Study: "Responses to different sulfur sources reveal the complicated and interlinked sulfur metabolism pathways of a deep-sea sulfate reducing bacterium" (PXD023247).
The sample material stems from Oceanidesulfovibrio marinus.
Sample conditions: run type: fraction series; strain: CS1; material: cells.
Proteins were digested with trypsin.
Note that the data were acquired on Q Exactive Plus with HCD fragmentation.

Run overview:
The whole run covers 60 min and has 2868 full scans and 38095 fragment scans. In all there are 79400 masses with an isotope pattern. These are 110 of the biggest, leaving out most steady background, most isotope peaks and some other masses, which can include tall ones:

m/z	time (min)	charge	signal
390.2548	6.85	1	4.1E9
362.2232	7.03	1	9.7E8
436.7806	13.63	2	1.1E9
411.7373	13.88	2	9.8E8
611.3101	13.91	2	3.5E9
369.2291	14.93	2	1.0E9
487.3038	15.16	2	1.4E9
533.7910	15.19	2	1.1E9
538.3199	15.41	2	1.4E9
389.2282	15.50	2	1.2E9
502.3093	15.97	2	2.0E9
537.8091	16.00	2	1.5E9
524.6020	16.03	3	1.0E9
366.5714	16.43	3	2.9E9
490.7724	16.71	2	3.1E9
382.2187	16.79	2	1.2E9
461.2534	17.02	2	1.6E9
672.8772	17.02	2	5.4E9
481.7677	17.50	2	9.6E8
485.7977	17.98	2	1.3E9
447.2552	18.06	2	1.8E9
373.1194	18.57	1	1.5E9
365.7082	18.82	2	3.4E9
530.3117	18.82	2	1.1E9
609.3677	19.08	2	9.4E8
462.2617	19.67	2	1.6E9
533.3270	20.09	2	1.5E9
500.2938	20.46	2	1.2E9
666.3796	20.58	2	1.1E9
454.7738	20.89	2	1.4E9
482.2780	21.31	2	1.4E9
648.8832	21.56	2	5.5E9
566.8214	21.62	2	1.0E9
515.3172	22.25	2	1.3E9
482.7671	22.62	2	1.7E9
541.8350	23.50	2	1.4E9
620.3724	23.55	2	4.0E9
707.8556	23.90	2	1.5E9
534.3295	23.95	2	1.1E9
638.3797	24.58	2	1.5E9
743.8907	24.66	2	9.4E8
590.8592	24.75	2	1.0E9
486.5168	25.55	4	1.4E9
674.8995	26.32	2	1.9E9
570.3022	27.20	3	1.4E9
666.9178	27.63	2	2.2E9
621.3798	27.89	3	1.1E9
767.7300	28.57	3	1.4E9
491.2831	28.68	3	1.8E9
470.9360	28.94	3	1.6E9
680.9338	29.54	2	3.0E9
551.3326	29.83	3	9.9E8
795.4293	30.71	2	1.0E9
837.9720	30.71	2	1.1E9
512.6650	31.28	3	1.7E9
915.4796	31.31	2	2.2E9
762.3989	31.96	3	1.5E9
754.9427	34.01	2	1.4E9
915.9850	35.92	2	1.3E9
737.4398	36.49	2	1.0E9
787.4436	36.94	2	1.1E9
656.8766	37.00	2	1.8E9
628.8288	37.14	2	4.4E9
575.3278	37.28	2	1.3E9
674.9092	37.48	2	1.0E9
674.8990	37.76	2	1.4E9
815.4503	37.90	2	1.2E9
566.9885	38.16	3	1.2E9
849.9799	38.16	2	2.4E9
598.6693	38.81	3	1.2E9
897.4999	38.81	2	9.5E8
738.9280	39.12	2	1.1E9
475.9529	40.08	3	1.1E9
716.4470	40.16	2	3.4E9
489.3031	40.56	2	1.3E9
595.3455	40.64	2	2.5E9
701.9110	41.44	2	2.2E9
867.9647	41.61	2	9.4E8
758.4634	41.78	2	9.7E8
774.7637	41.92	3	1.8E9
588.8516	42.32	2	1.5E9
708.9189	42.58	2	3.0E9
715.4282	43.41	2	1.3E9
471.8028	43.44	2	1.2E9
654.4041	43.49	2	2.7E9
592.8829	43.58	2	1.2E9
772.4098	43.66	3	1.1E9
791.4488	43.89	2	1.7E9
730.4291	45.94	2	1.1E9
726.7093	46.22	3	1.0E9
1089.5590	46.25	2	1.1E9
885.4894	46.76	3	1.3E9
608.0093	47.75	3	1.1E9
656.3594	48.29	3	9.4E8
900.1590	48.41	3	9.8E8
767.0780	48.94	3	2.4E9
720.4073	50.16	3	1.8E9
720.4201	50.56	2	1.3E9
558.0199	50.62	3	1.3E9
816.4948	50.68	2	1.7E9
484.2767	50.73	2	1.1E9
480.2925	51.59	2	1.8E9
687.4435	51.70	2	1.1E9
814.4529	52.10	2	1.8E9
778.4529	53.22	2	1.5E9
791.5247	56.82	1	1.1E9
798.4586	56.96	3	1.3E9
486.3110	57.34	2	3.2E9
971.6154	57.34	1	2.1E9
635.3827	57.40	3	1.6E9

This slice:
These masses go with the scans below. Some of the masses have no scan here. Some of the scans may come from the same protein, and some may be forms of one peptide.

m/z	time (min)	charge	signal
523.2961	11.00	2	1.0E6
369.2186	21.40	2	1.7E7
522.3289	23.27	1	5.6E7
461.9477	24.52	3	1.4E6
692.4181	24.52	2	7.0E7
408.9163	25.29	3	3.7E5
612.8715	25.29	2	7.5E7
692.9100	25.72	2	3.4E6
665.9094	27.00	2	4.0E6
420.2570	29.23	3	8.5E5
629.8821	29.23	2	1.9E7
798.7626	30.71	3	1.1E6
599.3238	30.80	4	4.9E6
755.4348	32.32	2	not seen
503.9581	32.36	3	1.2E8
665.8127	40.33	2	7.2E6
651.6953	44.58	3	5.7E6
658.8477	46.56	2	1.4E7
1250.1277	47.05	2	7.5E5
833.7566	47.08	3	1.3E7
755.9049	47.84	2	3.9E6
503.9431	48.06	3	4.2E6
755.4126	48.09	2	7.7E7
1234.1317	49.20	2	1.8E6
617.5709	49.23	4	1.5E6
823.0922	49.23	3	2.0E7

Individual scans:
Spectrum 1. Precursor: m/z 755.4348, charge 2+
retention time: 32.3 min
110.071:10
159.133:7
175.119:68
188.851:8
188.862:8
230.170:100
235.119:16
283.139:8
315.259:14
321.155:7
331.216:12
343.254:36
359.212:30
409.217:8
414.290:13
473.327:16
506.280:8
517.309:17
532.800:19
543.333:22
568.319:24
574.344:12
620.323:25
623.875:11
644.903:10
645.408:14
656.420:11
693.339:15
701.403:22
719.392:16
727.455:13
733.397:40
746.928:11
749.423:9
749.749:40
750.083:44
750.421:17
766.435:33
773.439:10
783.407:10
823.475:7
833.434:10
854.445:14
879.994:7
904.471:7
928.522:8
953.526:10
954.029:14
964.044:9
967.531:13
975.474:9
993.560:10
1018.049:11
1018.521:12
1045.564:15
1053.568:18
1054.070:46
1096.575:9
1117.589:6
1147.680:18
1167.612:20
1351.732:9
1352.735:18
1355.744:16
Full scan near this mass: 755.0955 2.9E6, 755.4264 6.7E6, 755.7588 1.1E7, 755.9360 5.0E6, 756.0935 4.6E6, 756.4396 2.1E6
Top hit: [+229.1629]-LAELAHEAAVTR (confident, 99%)
Marked peaks: y1 175.12, y5 517.31, y7 783.41, y8 854.45, y9 967.53, y10 1096.58, y11 1167.61, b1 343.25, b2 414.29, b3 543.33, b4 656.42, b5 727.46, b7 993.56, b8^2+ 532.80, b9^2+ 568.32, a1 315.26, H immonium 110.07, intact tag 230.17

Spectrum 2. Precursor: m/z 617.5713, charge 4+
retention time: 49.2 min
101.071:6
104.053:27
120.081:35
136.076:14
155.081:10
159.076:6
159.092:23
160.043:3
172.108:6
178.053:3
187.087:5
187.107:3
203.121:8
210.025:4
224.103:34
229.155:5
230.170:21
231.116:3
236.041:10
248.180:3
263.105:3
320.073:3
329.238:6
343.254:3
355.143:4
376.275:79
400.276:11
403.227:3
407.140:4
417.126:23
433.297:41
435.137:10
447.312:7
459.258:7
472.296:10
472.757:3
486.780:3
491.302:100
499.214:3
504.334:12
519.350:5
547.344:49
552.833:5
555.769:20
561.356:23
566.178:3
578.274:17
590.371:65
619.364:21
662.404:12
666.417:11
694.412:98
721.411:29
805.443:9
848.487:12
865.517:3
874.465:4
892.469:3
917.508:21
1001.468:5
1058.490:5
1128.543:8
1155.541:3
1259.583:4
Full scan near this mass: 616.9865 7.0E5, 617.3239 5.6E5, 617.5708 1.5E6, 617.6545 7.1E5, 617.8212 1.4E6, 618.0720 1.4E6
Top hit: [+229.1629]-LEFWSSGSTTM[+15.9949]YGLTGAGK[+229.1629] (confident, 99%)
Marked peaks: y1 376.28, y2 433.30, y3 504.33, y4 561.36, y5 662.40, b1 343.25, b2 472.30, b3 619.36, b4 805.44, b5 892.47, b5-H2O 874.47, M immonium 104.05, F immonium 120.08, Y immonium 136.08, W immonium 159.09, intact tag 230.17

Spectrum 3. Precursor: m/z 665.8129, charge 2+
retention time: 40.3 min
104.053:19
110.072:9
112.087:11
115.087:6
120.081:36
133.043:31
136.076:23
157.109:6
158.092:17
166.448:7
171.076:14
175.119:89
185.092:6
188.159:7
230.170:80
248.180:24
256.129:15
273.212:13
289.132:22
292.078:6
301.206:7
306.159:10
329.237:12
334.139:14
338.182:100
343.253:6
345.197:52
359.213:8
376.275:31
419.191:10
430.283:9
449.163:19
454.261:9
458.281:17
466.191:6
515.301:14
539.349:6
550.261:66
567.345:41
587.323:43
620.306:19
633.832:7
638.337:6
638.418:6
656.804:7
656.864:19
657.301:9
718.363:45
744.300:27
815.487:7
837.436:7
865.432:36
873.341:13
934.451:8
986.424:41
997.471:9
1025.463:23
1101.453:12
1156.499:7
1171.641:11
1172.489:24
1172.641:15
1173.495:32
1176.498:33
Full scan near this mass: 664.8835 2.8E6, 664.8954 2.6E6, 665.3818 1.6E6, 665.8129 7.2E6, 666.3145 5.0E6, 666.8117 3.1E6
Top hit: [+229.1629]-DIEMFC[+57.0215]MR (confident, 99%)
Marked peaks: y1 175.12, y2 306.16, y3 466.19, y5 744.30, y6 873.34, y7 986.42, b1 345.20, b2 458.28, b3 587.32, b4 718.36, b5 865.43, b6 1025.46, b7 1156.50, y1-H2O 157.11, y1-NH3 158.09, y2-NH3 289.13, y3-NH3 449.16, a2 430.28, a5 837.44, a6 997.47, precursor-H2O^2+ 656.80, precursor-NH3^2+ 657.30, internal C[+57.0215]M 292.08, M immonium 104.05, R-NH3 immonium 112.09, F immonium 120.08, C(cam) immonium 133.04, intact tag 230.17

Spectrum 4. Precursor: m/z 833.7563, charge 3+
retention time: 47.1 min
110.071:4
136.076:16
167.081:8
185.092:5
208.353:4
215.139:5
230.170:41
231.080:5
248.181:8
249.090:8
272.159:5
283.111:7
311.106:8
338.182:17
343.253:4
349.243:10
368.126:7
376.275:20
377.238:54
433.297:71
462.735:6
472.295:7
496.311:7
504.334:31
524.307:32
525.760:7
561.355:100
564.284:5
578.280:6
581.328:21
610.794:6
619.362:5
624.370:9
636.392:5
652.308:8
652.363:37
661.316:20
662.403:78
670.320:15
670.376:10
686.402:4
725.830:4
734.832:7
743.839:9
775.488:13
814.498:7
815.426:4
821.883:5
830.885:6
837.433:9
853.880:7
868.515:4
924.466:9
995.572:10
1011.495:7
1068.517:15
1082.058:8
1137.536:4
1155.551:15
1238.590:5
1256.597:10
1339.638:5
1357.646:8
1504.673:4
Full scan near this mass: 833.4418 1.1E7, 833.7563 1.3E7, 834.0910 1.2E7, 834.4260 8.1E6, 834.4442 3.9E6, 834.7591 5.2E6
Against scan 2, the neutral mass is about 31.99 Da heavier. Recurring here: that scan's b1, b2, b3, y1, y2, y3, y4 and y5. Moved by the same mass: scan 2's b4 to 837.43, b5 to 924.47.
Top hit: [+229.1629]-LEFW[+31.9898]SSGSTTM[+15.9949]YGLTGAGK[+229.1629] (probable, 90%)
Marked peaks: y1 376.28, y2 433.30, y3 504.33, y4 561.36, y5 662.40, y6 775.49, y8 995.57, b1 343.25, b2 472.30, b3 619.36, b4 837.43, b5 924.47, b6 1011.50, b7 1068.52, b8 1155.55, b9 1256.60, b10 1357.65, b11 1504.67, y7-H2O 814.50, b8-H2O 1137.54, b9-H2O 1238.59, b10-H2O 1339.64, internal LT 215.14, internal TM[+15.9949]-H2O 231.08, internal TM[+15.9949] 249.09, internal GLT 272.16, internal M[+15.9949]Y-CO 283.11, internal M[+15.9949]Y 311.11, internal M[+15.9949]YG 368.13, Y immonium 136.08, intact tag 230.17

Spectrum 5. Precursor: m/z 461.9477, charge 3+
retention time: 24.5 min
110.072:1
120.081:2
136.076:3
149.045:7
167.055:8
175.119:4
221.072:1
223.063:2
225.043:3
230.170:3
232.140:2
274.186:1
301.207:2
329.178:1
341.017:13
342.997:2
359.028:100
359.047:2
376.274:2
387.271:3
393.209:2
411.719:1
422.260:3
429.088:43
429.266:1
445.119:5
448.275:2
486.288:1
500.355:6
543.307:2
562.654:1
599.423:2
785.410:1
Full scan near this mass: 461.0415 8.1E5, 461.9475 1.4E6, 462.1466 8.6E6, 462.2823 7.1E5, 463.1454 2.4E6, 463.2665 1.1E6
Top hit: [+229.1629]-AQGGNQVIIVR (probable, 90%)
Marked peaks: y1 175.12, y2 274.19, y3 387.27, y4 500.36, y5 599.42, b1 301.21, b2 429.27, b3 486.29, b4 543.31, b6 785.41, intact tag 230.17

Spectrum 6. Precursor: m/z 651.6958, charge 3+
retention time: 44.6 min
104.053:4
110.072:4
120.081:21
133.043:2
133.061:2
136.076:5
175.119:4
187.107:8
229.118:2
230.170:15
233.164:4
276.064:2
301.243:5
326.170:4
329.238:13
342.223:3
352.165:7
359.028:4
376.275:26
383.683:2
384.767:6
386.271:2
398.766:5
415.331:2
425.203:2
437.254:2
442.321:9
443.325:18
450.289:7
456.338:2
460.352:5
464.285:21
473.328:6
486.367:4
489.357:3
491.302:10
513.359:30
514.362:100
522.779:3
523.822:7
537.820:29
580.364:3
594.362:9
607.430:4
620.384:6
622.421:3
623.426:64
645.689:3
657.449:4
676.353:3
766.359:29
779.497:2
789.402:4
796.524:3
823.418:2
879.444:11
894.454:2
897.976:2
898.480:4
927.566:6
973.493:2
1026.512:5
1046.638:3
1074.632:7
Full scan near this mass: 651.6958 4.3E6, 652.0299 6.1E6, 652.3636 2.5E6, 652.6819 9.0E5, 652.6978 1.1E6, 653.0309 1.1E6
Top hit: [+229.1629]-RPLSIMFIDC[+57.0215]DK[+229.1629] (confident, 99%)
Marked peaks: y1 376.28, y2 491.30, y3^2+ 326.17, y4 766.36, y4^2+ 383.68, y5 879.44, y6 1026.51, b1 386.27, b4^2+ 342.22, b5 796.52, b5^2+ 398.77, b6 927.57, b6^2+ 464.29, b7 1074.63, b7^2+ 537.82, b8^2+ 594.36, b11^2+ 789.40, b5-NH3 779.50, a7 1046.64, precursor-H2O^3+ 645.69, M immonium 104.05, F immonium 120.08, C(cam) immonium 133.04, intact tag 230.17

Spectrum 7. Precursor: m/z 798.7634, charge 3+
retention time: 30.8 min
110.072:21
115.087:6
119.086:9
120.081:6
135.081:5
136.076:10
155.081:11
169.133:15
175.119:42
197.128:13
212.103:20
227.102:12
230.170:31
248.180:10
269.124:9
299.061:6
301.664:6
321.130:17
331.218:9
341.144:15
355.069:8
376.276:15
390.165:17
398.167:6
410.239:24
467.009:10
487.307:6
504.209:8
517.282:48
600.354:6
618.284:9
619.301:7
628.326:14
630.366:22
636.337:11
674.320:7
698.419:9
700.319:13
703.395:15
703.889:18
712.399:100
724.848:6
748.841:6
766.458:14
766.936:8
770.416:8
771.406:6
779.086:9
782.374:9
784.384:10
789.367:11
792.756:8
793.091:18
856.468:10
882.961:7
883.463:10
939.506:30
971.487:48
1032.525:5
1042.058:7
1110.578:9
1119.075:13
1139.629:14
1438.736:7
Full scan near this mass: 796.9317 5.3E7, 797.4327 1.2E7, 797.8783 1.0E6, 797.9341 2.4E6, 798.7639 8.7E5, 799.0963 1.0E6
Top hit: [+229.1629]-TADIPEDQRPSVFIGGVAHR (probable, 90%)
Marked peaks: y1 175.12, y11 1139.63, y13^2+ 712.40, y16^2+ 882.96, y17^2+ 939.51, y19^2+ 1032.53, b1 331.22, b3 517.28, b4 630.37, b6 856.47, b7 971.49, b9^2+ 628.33, b18^2+ 1042.06, b19^2+ 1110.58, y13-H2O^2+ 703.40, y13-NH3^2+ 703.89, precursor-H2O^3+ 792.76, precursor-NH3^3+ 793.09, internal PE 227.10, H immonium 110.07, F immonium 120.08, intact tag 230.17, y16^2+ isotope 883.46

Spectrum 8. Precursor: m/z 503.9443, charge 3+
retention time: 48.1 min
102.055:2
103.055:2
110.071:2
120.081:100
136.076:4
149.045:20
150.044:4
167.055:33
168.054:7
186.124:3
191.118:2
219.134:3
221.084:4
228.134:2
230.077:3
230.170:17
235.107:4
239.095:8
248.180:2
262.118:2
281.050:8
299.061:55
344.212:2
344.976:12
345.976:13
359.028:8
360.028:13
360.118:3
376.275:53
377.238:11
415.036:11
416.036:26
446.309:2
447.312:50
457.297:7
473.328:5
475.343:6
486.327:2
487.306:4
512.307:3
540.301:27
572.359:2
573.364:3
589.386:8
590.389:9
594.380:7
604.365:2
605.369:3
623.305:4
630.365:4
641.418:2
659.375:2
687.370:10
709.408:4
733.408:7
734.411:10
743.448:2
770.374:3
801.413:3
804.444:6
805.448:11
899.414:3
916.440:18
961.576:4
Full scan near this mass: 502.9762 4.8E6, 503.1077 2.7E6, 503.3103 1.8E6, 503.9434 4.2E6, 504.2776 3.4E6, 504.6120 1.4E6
Top hit: [+229.1629]-FYFNDFAK[+229.1629] (confident, 99%)
Marked peaks: y1 376.28, y2 447.31, y3 594.38, y4 709.41, b1 377.24, b2 540.30, b3 687.37, b4 801.41, b5 916.44, b5-NH3 899.41, a2 512.31, a3 659.38, internal ND 230.08, internal FN 262.12, F immonium 120.08, Y immonium 136.08, intact tag 230.17
Further peaks fit a co-eluting peptide: [+229.1629]-NIFEAINVK[+229.1629], charge 3, m/z 502.64; its peaks: b2 457.30, y2 475.34, y3 589.39, b3 604.37, b4 733.41, b5 804.44

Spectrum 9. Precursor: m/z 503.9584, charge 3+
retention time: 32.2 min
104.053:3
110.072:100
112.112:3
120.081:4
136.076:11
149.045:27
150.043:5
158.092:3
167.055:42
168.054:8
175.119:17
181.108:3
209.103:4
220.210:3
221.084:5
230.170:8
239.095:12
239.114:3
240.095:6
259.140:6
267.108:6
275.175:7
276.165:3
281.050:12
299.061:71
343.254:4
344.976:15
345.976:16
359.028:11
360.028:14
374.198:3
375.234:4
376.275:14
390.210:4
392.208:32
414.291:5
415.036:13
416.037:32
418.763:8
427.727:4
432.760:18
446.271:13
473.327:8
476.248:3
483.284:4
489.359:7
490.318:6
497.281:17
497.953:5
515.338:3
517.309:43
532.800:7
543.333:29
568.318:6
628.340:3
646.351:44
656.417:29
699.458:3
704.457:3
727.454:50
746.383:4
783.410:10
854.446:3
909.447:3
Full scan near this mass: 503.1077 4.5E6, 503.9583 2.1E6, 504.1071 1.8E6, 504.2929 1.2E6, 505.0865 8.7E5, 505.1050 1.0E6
The same neutral mass as scan 1, in a different charge state and at about the same time. Shared peaks include scan 1's b4, b5, b8^2+, b9^2+, y1, y5, y7 and y8.
Top hit: [+229.1629]-LAELAHEAAVTR (confident, 99%)
Marked peaks: y1 175.12, y2 276.17, y3 375.23, y4 446.27, y5 517.31, y6 646.35, y7 783.41, y7^2+ 392.21, y8 854.45, y8^2+ 427.73, b1 343.25, b2 414.29, b3 543.33, b4 656.42, b5 727.45, b6^2+ 432.76, b7^2+ 497.28, b8^2+ 532.80, b9^2+ 568.32, y1-NH3 158.09, y2-NH3 259.14, y6-H2O 628.34, a3 515.34, a5 699.46, precursor-H2O^3+ 497.95, internal AH-CO 181.11, internal AH 209.10, internal HE-CO 239.11, internal HE 267.11, H immonium 110.07, intact tag 230.17

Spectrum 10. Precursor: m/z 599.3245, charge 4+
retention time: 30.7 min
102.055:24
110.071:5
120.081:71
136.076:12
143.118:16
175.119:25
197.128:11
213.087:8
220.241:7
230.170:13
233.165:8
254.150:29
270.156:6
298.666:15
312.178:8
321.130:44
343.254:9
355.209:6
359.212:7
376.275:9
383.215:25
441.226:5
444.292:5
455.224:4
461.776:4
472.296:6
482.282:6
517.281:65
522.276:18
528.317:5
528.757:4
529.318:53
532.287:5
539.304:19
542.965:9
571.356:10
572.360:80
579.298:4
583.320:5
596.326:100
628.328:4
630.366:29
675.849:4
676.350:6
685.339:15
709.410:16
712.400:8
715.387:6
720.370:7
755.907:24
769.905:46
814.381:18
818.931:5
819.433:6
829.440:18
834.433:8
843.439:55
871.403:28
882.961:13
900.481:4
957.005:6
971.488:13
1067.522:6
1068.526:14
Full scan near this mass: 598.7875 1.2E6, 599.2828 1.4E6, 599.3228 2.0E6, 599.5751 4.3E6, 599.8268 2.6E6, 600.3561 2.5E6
The same neutral mass as scan 7, in a different charge state and at about the same time. Recurring here: that scan's b3, b4, b7, b9^2+, y1, y13^2+ and y16^2+.
Top hit: [+229.1629]-TADIPEDQRPSVFIGGVAHR (confident, 99%)
Marked peaks: y1 175.12, y2 312.18, y3 383.22, y4 482.28, y5 539.30, y5^2+ 270.16, y6 596.33, y6^2+ 298.67, y7 709.41, y7^2+ 355.21, y13^2+ 712.40, y15^2+ 834.43, y16^2+ 882.96, b3 517.28, b4 630.37, b7 971.49, b9^2+ 628.33, b11^2+ 720.37, b12^2+ 769.91, b13^2+ 843.44, b16^2+ 957.01, y5-NH3 522.28, y6-NH3 579.30, E immonium 102.06, H immonium 110.07, F immonium 120.08, intact tag 230.17

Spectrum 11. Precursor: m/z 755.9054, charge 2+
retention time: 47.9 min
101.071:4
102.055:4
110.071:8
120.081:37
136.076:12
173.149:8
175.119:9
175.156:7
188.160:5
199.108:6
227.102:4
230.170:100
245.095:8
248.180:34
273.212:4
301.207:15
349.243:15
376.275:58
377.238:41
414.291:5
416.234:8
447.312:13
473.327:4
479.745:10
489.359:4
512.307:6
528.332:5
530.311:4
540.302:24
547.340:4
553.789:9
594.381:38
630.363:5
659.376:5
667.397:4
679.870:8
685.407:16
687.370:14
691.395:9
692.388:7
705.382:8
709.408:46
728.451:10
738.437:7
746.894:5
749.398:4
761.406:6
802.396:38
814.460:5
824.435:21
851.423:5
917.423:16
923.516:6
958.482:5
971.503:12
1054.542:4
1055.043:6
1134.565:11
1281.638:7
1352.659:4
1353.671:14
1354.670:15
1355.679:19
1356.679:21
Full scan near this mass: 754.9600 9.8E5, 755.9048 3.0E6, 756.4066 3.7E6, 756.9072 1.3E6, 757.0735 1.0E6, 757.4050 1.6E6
Against scan 8, this peptide measures about 0.99 Da heavier. Recurring here: that scan's b1, b2, b3, y1, y2, y3 and y4. Moved by the same mass: that scan's b4 to 802.40, b5 to 917.42.
Top hit: [+229.1629]-FYFN[+0.9840]DFAK[+229.1629] (confident, 99%)
Marked peaks: y1 376.28, y2 447.31, y3 594.38, y4 709.41, y5 824.44, y6 971.50, y7 1134.57, b1 377.24, b2 540.30, b3 687.37, b4 802.40, b5 917.42, y4-H2O 691.40, y4-NH3 692.39, a1 349.24, a2 512.31, a3 659.38, precursor-H2O^2+ 746.89, F immonium 120.08, Y immonium 136.08, intact tag 230.17

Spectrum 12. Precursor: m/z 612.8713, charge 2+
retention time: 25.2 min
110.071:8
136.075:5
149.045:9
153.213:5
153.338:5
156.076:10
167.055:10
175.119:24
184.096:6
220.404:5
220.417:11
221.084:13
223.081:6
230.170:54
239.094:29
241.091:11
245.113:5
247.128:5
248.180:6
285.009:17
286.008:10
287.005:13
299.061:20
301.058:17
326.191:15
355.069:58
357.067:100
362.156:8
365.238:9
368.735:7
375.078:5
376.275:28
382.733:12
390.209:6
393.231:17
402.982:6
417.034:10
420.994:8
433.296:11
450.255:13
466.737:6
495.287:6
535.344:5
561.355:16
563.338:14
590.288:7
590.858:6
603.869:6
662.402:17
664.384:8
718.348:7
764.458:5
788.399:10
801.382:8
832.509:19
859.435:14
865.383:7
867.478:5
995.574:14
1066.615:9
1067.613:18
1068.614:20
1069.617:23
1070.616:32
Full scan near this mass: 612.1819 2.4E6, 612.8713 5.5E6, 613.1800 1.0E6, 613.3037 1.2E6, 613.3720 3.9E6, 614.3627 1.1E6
Against scan 2, this peptide measures about 1242.53 Da lighter. The peaks in common include that scan's y1, y2, y4 and y5.
Top hit: [+229.1629]-YGLTGAGK[+229.1629] (confident, 99%)
Marked peaks: y1 376.28, y2 433.30, y4 561.36, y5 662.40, y7 832.51, b1 393.23, b2 450.26, b3 563.34, b4 664.38, a1 365.24, a3 535.34, precursor-H2O^2+ 603.87, Y immonium 136.08, intact tag 230.17

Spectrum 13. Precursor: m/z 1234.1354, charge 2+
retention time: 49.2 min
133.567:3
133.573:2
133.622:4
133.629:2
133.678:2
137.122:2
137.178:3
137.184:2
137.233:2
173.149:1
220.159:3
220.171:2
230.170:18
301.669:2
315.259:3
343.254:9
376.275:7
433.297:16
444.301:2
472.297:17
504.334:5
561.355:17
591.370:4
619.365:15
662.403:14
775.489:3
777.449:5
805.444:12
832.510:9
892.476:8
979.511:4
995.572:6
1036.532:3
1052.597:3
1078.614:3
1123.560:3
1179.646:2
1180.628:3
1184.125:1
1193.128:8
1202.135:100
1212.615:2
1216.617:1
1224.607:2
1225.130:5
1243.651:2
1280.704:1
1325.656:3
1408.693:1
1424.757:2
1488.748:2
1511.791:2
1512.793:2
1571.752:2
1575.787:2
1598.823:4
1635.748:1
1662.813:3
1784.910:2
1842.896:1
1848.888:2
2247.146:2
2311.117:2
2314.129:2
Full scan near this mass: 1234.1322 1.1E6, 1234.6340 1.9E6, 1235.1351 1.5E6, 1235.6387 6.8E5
The same neutral mass as scan 2, in a different charge state and at about the same time. Shared peaks include scan 2's b3, b4, b5, y1, y2, y3, y4 and y5.
Top hit: [+229.1629]-LEFWSSGSTTM[+15.9949]YGLTGAGK[+229.1629] (confident, 99%)
Marked peaks: y1 376.28, y2 433.30, y3 504.33, y4 561.36, y5 662.40, y6 775.49, y7 832.51, y8 995.57, y10 1243.65, y13 1488.75, y14 1575.79, y15 1662.81, y16 1848.89, b1 343.25, b2 472.30, b3 619.37, b4 805.44, b5 892.48, b6 979.51, b7 1036.53, b8 1123.56, b9 1224.61, b10 1325.66, b12 1635.75, y9-CH4SO 1078.61, y11-CH4SO 1280.70, y13-CH4SO 1424.76, y14-CH4SO 1511.79, y15-CH4SO 1598.82, y16-CH4SO 1784.91, b11-CH4SO 1408.69, b12-CH4SO 1571.75, a1 315.26, a2 444.30, a3 591.37, a4 777.45, precursor-CH4SO^2+ 1202.14, precursor-H2O^2+ 1225.13, intact tag 230.17, y14-CH4SO isotope 1512.79

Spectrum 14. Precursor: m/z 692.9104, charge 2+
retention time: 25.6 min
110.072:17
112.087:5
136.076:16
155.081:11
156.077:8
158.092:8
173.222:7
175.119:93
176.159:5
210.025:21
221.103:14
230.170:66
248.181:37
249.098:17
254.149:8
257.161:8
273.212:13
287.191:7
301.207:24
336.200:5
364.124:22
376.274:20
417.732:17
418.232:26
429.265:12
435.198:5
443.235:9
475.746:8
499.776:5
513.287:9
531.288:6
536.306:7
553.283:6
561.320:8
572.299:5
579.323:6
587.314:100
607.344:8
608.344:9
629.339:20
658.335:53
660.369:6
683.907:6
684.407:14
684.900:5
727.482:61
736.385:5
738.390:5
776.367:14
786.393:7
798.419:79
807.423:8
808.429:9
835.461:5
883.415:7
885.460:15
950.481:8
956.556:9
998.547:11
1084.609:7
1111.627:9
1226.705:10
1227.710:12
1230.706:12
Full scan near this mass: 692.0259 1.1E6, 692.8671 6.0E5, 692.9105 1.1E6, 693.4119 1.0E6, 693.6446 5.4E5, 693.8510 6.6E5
Compared with scan 5, the neutral mass is about 0.98 Da heavier. The peaks in common include that scan's b1, b2 and y1. Moved by the same mass: that scan's b6 to 786.39.
Top hit: [+229.1629]-AQGGN[+0.9840]QVIIVR (confident, 99%)
Marked peaks: y1 175.12, y6 727.48, y9 956.56, y10 1084.61, b1 301.21, b2 429.27, b5 658.34, b6 786.39, b7 885.46, b8 998.55, b9 1111.63, y1-NH3 158.09, y2-NH3 257.16, a1 273.21, precursor-H2O^2+ 683.91, R-NH3 immonium 112.09, intact tag 230.17

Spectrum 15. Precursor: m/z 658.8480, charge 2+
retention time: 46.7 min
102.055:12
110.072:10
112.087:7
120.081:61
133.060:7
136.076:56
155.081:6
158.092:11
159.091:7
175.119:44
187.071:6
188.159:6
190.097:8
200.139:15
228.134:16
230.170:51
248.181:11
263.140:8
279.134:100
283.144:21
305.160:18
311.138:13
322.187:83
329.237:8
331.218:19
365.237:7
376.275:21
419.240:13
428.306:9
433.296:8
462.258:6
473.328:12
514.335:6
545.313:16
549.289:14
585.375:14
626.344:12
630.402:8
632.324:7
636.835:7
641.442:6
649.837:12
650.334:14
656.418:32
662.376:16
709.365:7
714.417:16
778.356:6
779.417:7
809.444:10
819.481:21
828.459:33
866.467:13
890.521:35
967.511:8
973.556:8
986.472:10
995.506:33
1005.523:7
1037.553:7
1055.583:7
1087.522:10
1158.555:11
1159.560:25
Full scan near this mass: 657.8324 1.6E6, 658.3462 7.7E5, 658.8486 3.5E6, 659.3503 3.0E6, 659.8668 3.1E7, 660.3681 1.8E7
Top hit: [+229.1629]-TMSIFGEFR (confident, 99%)
Marked peaks: y1 175.12, y2 322.19, y8 986.47, b1 331.22, b2 462.26, b3 549.29, b4 662.38, b5 809.44, b6 866.47, b7 995.51, y1-NH3 158.09, y2-NH3 305.16, a7 967.51, precursor-H2O^2+ 649.84, precursor-NH3^2+ 650.33, E immonium 102.06, R-NH3 immonium 112.09, F immonium 120.08, intact tag 230.17

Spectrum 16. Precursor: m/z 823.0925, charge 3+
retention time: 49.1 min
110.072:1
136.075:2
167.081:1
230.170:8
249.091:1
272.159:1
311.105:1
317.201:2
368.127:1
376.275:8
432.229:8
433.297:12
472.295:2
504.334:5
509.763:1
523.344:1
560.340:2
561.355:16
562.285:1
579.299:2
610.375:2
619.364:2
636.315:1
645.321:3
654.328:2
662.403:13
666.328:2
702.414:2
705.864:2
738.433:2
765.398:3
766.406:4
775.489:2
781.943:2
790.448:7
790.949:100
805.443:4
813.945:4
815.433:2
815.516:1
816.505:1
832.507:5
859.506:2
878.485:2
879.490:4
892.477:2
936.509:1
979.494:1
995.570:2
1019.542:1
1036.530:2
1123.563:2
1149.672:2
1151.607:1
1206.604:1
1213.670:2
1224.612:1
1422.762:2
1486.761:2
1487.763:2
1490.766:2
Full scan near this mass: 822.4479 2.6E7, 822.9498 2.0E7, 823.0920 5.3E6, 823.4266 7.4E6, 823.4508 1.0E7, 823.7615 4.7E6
Same neutral mass as scan 2, in a different charge state and at about the same time. Shared peaks include scan 2's b3, b4, b5, y1, y2, y3, y4 and y5.
Top hit: [+229.1629]-LEFWSSGSTTM[+15.9949]YGLTGAGK[+229.1629] (confident, 99%)
Marked peaks: y1 376.28, y2 433.30, y3 504.33, y4 561.36, y5 662.40, y6 775.49, y7 832.51, y8 995.57, b2 472.30, b3 619.36, b4 805.44, b5 892.48, b7 1036.53, b8 1123.56, b9 1224.61, b9-H2O 1206.60, internal GLT 272.16, internal M[+15.9949]YG 368.13, Y immonium 136.08, intact tag 230.17
Further peaks fit a co-eluting peptide: [+229.1629]-SDFSVIGM[+15.9949]WK[+229.1629], charge 2, m/z 822.45; its peaks: b2 432.23, b3 579.30, b4 666.33, b5 765.40, y4 766.41, b6 878.49, y5 879.49

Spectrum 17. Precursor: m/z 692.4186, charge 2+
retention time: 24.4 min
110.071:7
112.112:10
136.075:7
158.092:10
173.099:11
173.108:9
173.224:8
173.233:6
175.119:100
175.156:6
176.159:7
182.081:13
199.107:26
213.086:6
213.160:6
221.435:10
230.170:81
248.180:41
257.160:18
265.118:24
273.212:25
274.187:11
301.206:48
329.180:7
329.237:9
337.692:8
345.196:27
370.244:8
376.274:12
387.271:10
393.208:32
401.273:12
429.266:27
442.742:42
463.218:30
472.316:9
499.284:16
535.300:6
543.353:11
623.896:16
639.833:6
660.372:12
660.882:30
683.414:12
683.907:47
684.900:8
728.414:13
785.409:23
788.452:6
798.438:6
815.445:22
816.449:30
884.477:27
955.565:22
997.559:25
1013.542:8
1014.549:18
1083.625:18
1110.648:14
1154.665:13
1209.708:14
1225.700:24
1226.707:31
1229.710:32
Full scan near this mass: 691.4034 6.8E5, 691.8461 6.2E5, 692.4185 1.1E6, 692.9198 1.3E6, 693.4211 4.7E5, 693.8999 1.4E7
Same neutral mass as scan 5, in a different charge state and at about the same time. Shared peaks include that scan's b1, b2, b6, y1, y2 and y3.
Top hit: [+229.1629]-AQGGNQVIIVR (confident, 99%)
Marked peaks: y1 175.12, y2 274.19, y3 387.27, y9 955.57, y10 1083.63, b1 301.21, b2 429.27, b6 785.41, b7 884.48, b8 997.56, b9 1110.65, b10 1209.71, y1-NH3 158.09, y2-NH3 257.16, y3-NH3 370.24, a1 273.21, a2 401.27, precursor-H2O^2+ 683.41, precursor-NH3^2+ 683.91, intact tag 230.17

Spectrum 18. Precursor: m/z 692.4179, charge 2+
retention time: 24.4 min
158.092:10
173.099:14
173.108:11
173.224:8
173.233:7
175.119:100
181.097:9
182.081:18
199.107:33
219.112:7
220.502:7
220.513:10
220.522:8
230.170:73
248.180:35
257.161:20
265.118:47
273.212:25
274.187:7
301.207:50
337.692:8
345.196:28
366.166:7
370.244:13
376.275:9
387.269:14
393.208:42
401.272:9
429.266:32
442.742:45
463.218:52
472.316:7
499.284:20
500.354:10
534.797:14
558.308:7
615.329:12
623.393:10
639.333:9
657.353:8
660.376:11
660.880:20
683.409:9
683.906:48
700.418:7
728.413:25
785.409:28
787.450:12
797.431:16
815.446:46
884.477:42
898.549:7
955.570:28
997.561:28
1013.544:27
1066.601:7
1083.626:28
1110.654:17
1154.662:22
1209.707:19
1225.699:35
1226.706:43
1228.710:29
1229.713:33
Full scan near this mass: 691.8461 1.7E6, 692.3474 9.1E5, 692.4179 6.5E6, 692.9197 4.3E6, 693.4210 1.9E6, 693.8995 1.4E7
The same neutral mass as scan 5, in a different charge state and at about the same time. Recurring here: that scan's b1, b2, b6, y1, y2, y3 and y4.
Top hit: [+229.1629]-AQGGNQVIIVR (confident, 99%)
Marked peaks: y1 175.12, y2 274.19, y3 387.27, y4 500.35, y8 898.55, y9 955.57, y10 1083.63, b1 301.21, b2 429.27, b5 657.35, b6 785.41, b7 884.48, b8 997.56, b9 1110.65, b10 1209.71, y1-NH3 158.09, y2-NH3 257.16, y3-NH3 370.24, y10-NH3 1066.60, a1 273.21, a2 401.27, precursor-H2O^2+ 683.41, precursor-NH3^2+ 683.91, intact tag 230.17

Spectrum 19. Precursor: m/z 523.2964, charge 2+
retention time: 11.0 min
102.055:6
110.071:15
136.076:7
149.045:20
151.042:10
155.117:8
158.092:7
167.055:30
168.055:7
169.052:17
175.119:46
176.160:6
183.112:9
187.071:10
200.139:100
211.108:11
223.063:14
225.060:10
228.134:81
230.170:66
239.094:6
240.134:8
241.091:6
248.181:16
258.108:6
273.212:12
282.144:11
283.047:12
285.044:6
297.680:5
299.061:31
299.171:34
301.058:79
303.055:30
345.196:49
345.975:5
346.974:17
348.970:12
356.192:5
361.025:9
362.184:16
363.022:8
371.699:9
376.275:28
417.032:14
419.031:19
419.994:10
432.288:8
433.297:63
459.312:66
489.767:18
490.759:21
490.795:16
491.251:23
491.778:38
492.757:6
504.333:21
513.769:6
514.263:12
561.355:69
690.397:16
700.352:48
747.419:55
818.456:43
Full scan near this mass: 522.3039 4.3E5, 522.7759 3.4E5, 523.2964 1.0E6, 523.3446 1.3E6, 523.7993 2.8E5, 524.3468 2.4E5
Top hit: NLAGEGAGK[+229.1629] (confident, 99%)
Marked peaks: y1 376.28, y2 433.30, y3 504.33, y4 561.36, y5 690.40, y6 747.42, y7 818.46, b2 228.13, b3 299.17, b4 356.19, b2-NH3 211.11, b3-NH3 282.14, a2 200.14, internal AGE 258.11, E immonium 102.06, intact tag 230.17

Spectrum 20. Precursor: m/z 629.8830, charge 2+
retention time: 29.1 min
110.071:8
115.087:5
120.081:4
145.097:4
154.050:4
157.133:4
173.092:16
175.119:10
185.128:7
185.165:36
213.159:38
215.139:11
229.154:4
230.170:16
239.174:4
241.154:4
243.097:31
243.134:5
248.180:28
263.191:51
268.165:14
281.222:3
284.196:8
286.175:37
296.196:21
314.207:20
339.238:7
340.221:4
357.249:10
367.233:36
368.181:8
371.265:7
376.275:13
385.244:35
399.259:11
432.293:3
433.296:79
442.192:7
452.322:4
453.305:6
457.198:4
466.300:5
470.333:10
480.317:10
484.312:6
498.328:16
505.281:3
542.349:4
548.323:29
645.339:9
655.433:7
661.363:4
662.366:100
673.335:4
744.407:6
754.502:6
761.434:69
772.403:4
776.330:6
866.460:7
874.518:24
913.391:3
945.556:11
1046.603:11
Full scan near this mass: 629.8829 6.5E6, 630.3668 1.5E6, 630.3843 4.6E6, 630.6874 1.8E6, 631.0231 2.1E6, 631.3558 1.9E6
Top hit: VLTALVNDGK[+229.1629] (confident, 99%)
Marked peaks: y1 376.28, y2 433.30, y3 548.32, y4 662.37, y5 761.43, y6 874.52, y7 945.56, y8 1046.60, b2 213.16, b3 314.21, b4 385.24, b5 498.33, y4-NH3 645.34, y5-NH3 744.41, b3-H2O 296.20, b4-H2O 367.23, b5-H2O 480.32, b9-NH3 866.46, a2 185.17, a4 357.25, a5 470.33, internal TA-CO 145.10, internal AL-CO 157.13, internal TA 173.09, internal AL 185.13, internal LT 215.14, internal LTA-H2O 268.17, internal ALV 284.20, internal LTA 286.18, internal LTAL 399.26, intact tag 230.17

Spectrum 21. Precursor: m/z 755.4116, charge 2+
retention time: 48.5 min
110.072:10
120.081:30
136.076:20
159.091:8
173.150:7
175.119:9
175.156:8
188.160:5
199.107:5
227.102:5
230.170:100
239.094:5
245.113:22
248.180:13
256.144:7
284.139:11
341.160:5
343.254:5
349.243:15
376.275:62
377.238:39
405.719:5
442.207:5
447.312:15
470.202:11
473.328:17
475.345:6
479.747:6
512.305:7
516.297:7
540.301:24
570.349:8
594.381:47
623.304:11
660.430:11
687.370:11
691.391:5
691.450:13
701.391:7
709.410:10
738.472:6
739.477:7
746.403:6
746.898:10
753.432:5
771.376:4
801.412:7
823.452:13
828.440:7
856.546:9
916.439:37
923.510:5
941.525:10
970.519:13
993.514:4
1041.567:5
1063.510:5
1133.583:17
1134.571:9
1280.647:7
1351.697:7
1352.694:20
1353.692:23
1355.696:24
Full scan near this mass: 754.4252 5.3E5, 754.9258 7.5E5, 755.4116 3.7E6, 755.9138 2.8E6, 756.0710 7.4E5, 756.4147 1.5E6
The same neutral mass as scan 8, in a different charge state and at about the same time. Recurring here: scan 8's b2, b3, b4, b5, y1, y2, y3 and y4.
Top hit: [+229.1629]-FYFNDFAK[+229.1629] (confident, 99%)
Marked peaks: y1 376.28, y2 447.31, y3 594.38, y4 709.41, y5 823.45, y6 970.52, y7 1133.58, b1 377.24, b2 540.30, b3 687.37, b4 801.41, b5 916.44, b6 1063.51, y4-H2O 691.39, a1 349.24, a2 512.31, precursor-H2O^2+ 746.40, precursor-NH3^2+ 746.90, F immonium 120.08, Y immonium 136.08, intact tag 230.17

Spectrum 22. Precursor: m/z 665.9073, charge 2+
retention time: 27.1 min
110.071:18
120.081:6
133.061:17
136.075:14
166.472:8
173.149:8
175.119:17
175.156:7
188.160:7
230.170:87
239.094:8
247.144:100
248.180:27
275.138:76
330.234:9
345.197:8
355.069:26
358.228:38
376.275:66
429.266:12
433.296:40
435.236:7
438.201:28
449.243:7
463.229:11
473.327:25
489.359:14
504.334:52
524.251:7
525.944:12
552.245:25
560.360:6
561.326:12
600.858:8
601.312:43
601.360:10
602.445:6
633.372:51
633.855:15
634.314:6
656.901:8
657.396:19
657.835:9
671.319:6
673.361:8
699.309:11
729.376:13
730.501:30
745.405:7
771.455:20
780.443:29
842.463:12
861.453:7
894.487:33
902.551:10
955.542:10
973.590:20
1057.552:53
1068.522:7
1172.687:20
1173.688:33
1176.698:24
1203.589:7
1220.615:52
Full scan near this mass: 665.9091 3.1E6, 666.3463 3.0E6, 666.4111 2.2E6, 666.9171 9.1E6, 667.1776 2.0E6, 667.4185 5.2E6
Top hit: [+229.1629]-QAGDQLLK[+229.1629] (confident, 99%)
Marked peaks: y1 376.28, y2 489.36, y3 602.45, y4 730.50, y6 902.55, y7 973.59, b1 358.23, b2 429.27, b4 601.31, b5 729.38, b6 842.46, b7 955.54, a1 330.23, precursor-H2O^2+ 656.90, precursor-NH3^2+ 657.40, intact tag 230.17

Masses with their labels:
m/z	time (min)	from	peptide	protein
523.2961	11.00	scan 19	NLAGEGAGK[+229.1629]	Iron ABC transporter substrate-binding protein (A0ABX6NG08)
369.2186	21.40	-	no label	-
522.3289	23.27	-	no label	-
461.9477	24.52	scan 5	[+229.1629]-AQGGNQVIIVR	diguanylate cyclase (A0A6P1ZFY3)
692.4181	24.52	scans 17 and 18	[+229.1629]-AQGGNQVIIVR	diguanylate cyclase (A0A6P1ZFY3)
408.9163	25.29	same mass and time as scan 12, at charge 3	[+229.1629]-YGLTGAGK[+229.1629]	Dissimilatory sulfite reductase-asociated protein DsvD (A0A6P1ZJF5)
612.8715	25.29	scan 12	[+229.1629]-YGLTGAGK[+229.1629]	Dissimilatory sulfite reductase-asociated protein DsvD (A0A6P1ZJF5)
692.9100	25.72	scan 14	[+229.1629]-AQGGN[+0.9840]QVIIVR	diguanylate cyclase (A0A6P1ZFY3)
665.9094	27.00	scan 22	[+229.1629]-QAGDQLLK[+229.1629]	diguanylate cyclase (A0A6P1ZFY3)
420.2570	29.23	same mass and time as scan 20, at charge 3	VLTALVNDGK[+229.1629]	Dissimilatory sulfite reductase-asociated protein DsvD (A0A6P1ZJF5)
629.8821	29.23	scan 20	VLTALVNDGK[+229.1629]	Dissimilatory sulfite reductase-asociated protein DsvD (A0A6P1ZJF5)
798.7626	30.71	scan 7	[+229.1629]-TADIPEDQRPSVFIGGVAHR	Iron ABC transporter substrate-binding protein (A0ABX6NG08)
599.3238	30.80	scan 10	[+229.1629]-TADIPEDQRPSVFIGGVAHR	Iron ABC transporter substrate-binding protein (A0ABX6NG08)
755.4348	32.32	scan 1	[+229.1629]-LAELAHEAAVTR	diguanylate cyclase (A0A6P1ZFY3)
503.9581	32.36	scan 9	[+229.1629]-LAELAHEAAVTR	diguanylate cyclase (A0A6P1ZFY3)
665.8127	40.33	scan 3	[+229.1629]-DIEMFC[+57.0215]MR	diguanylate cyclase (A0A6P1ZFY3)
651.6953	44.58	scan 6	[+229.1629]-RPLSIMFIDC[+57.0215]DK[+229.1629]	diguanylate cyclase (A0A6P1ZFY3)
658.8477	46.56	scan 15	[+229.1629]-TMSIFGEFR	Iron ABC transporter substrate-binding protein (A0ABX6NG08)
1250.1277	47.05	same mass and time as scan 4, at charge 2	[+229.1629]-LEFW[+31.9898]SSGSTTM[+15.9949]YGLTGAGK[+229.1629]	Dissimilatory sulfite reductase-asociated protein DsvD (A0A6P1ZJF5)
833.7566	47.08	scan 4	[+229.1629]-LEFW[+31.9898]SSGSTTM[+15.9949]YGLTGAGK[+229.1629]	Dissimilatory sulfite reductase-asociated protein DsvD (A0A6P1ZJF5)
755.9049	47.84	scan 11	[+229.1629]-FYFN[+0.9840]DFAK[+229.1629]	Dissimilatory sulfite reductase-asociated protein DsvD (A0A6P1ZJF5)
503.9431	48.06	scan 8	[+229.1629]-FYFNDFAK[+229.1629]	Dissimilatory sulfite reductase-asociated protein DsvD (A0A6P1ZJF5)
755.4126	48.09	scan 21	[+229.1629]-FYFNDFAK[+229.1629]	Dissimilatory sulfite reductase-asociated protein DsvD (A0A6P1ZJF5)
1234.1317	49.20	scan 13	[+229.1629]-LEFWSSGSTTM[+15.9949]YGLTGAGK[+229.1629]	Dissimilatory sulfite reductase-asociated protein DsvD (A0A6P1ZJF5)
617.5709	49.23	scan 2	[+229.1629]-LEFWSSGSTTM[+15.9949]YGLTGAGK[+229.1629]	Dissimilatory sulfite reductase-asociated protein DsvD (A0A6P1ZJF5)
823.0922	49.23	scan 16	[+229.1629]-LEFWSSGSTTM[+15.9949]YGLTGAGK[+229.1629]	Dissimilatory sulfite reductase-asociated protein DsvD (A0A6P1ZJF5)

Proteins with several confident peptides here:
- Scans 1, 3, 5, 6, 9, 14, 17, 18 and 22: 5 peptides of diguanylate cyclase (DQK91_18585, A0A6P1ZFY3). These scans cover residues 128-135, 214-237, 248-255 and 348-358 of its 361 residues.
- Scans 2, 4, 8, 11, 12, 13, 16, 20 and 21: 4 peptides of Dissimilatory sulfite reductase-asociated protein DsvD (DQK91_03405, A0A6P1ZJF5). These scans cover residues 21-28 and 41-69 of its 73 residues.
- Scans 7, 10, 15 and 19: 3 peptides of Iron ABC transporter substrate-binding protein (E8L03_11690, A0ABX6NG08). These scans cover residues 98-106, 197-216 and 238-246 of its 375 residues.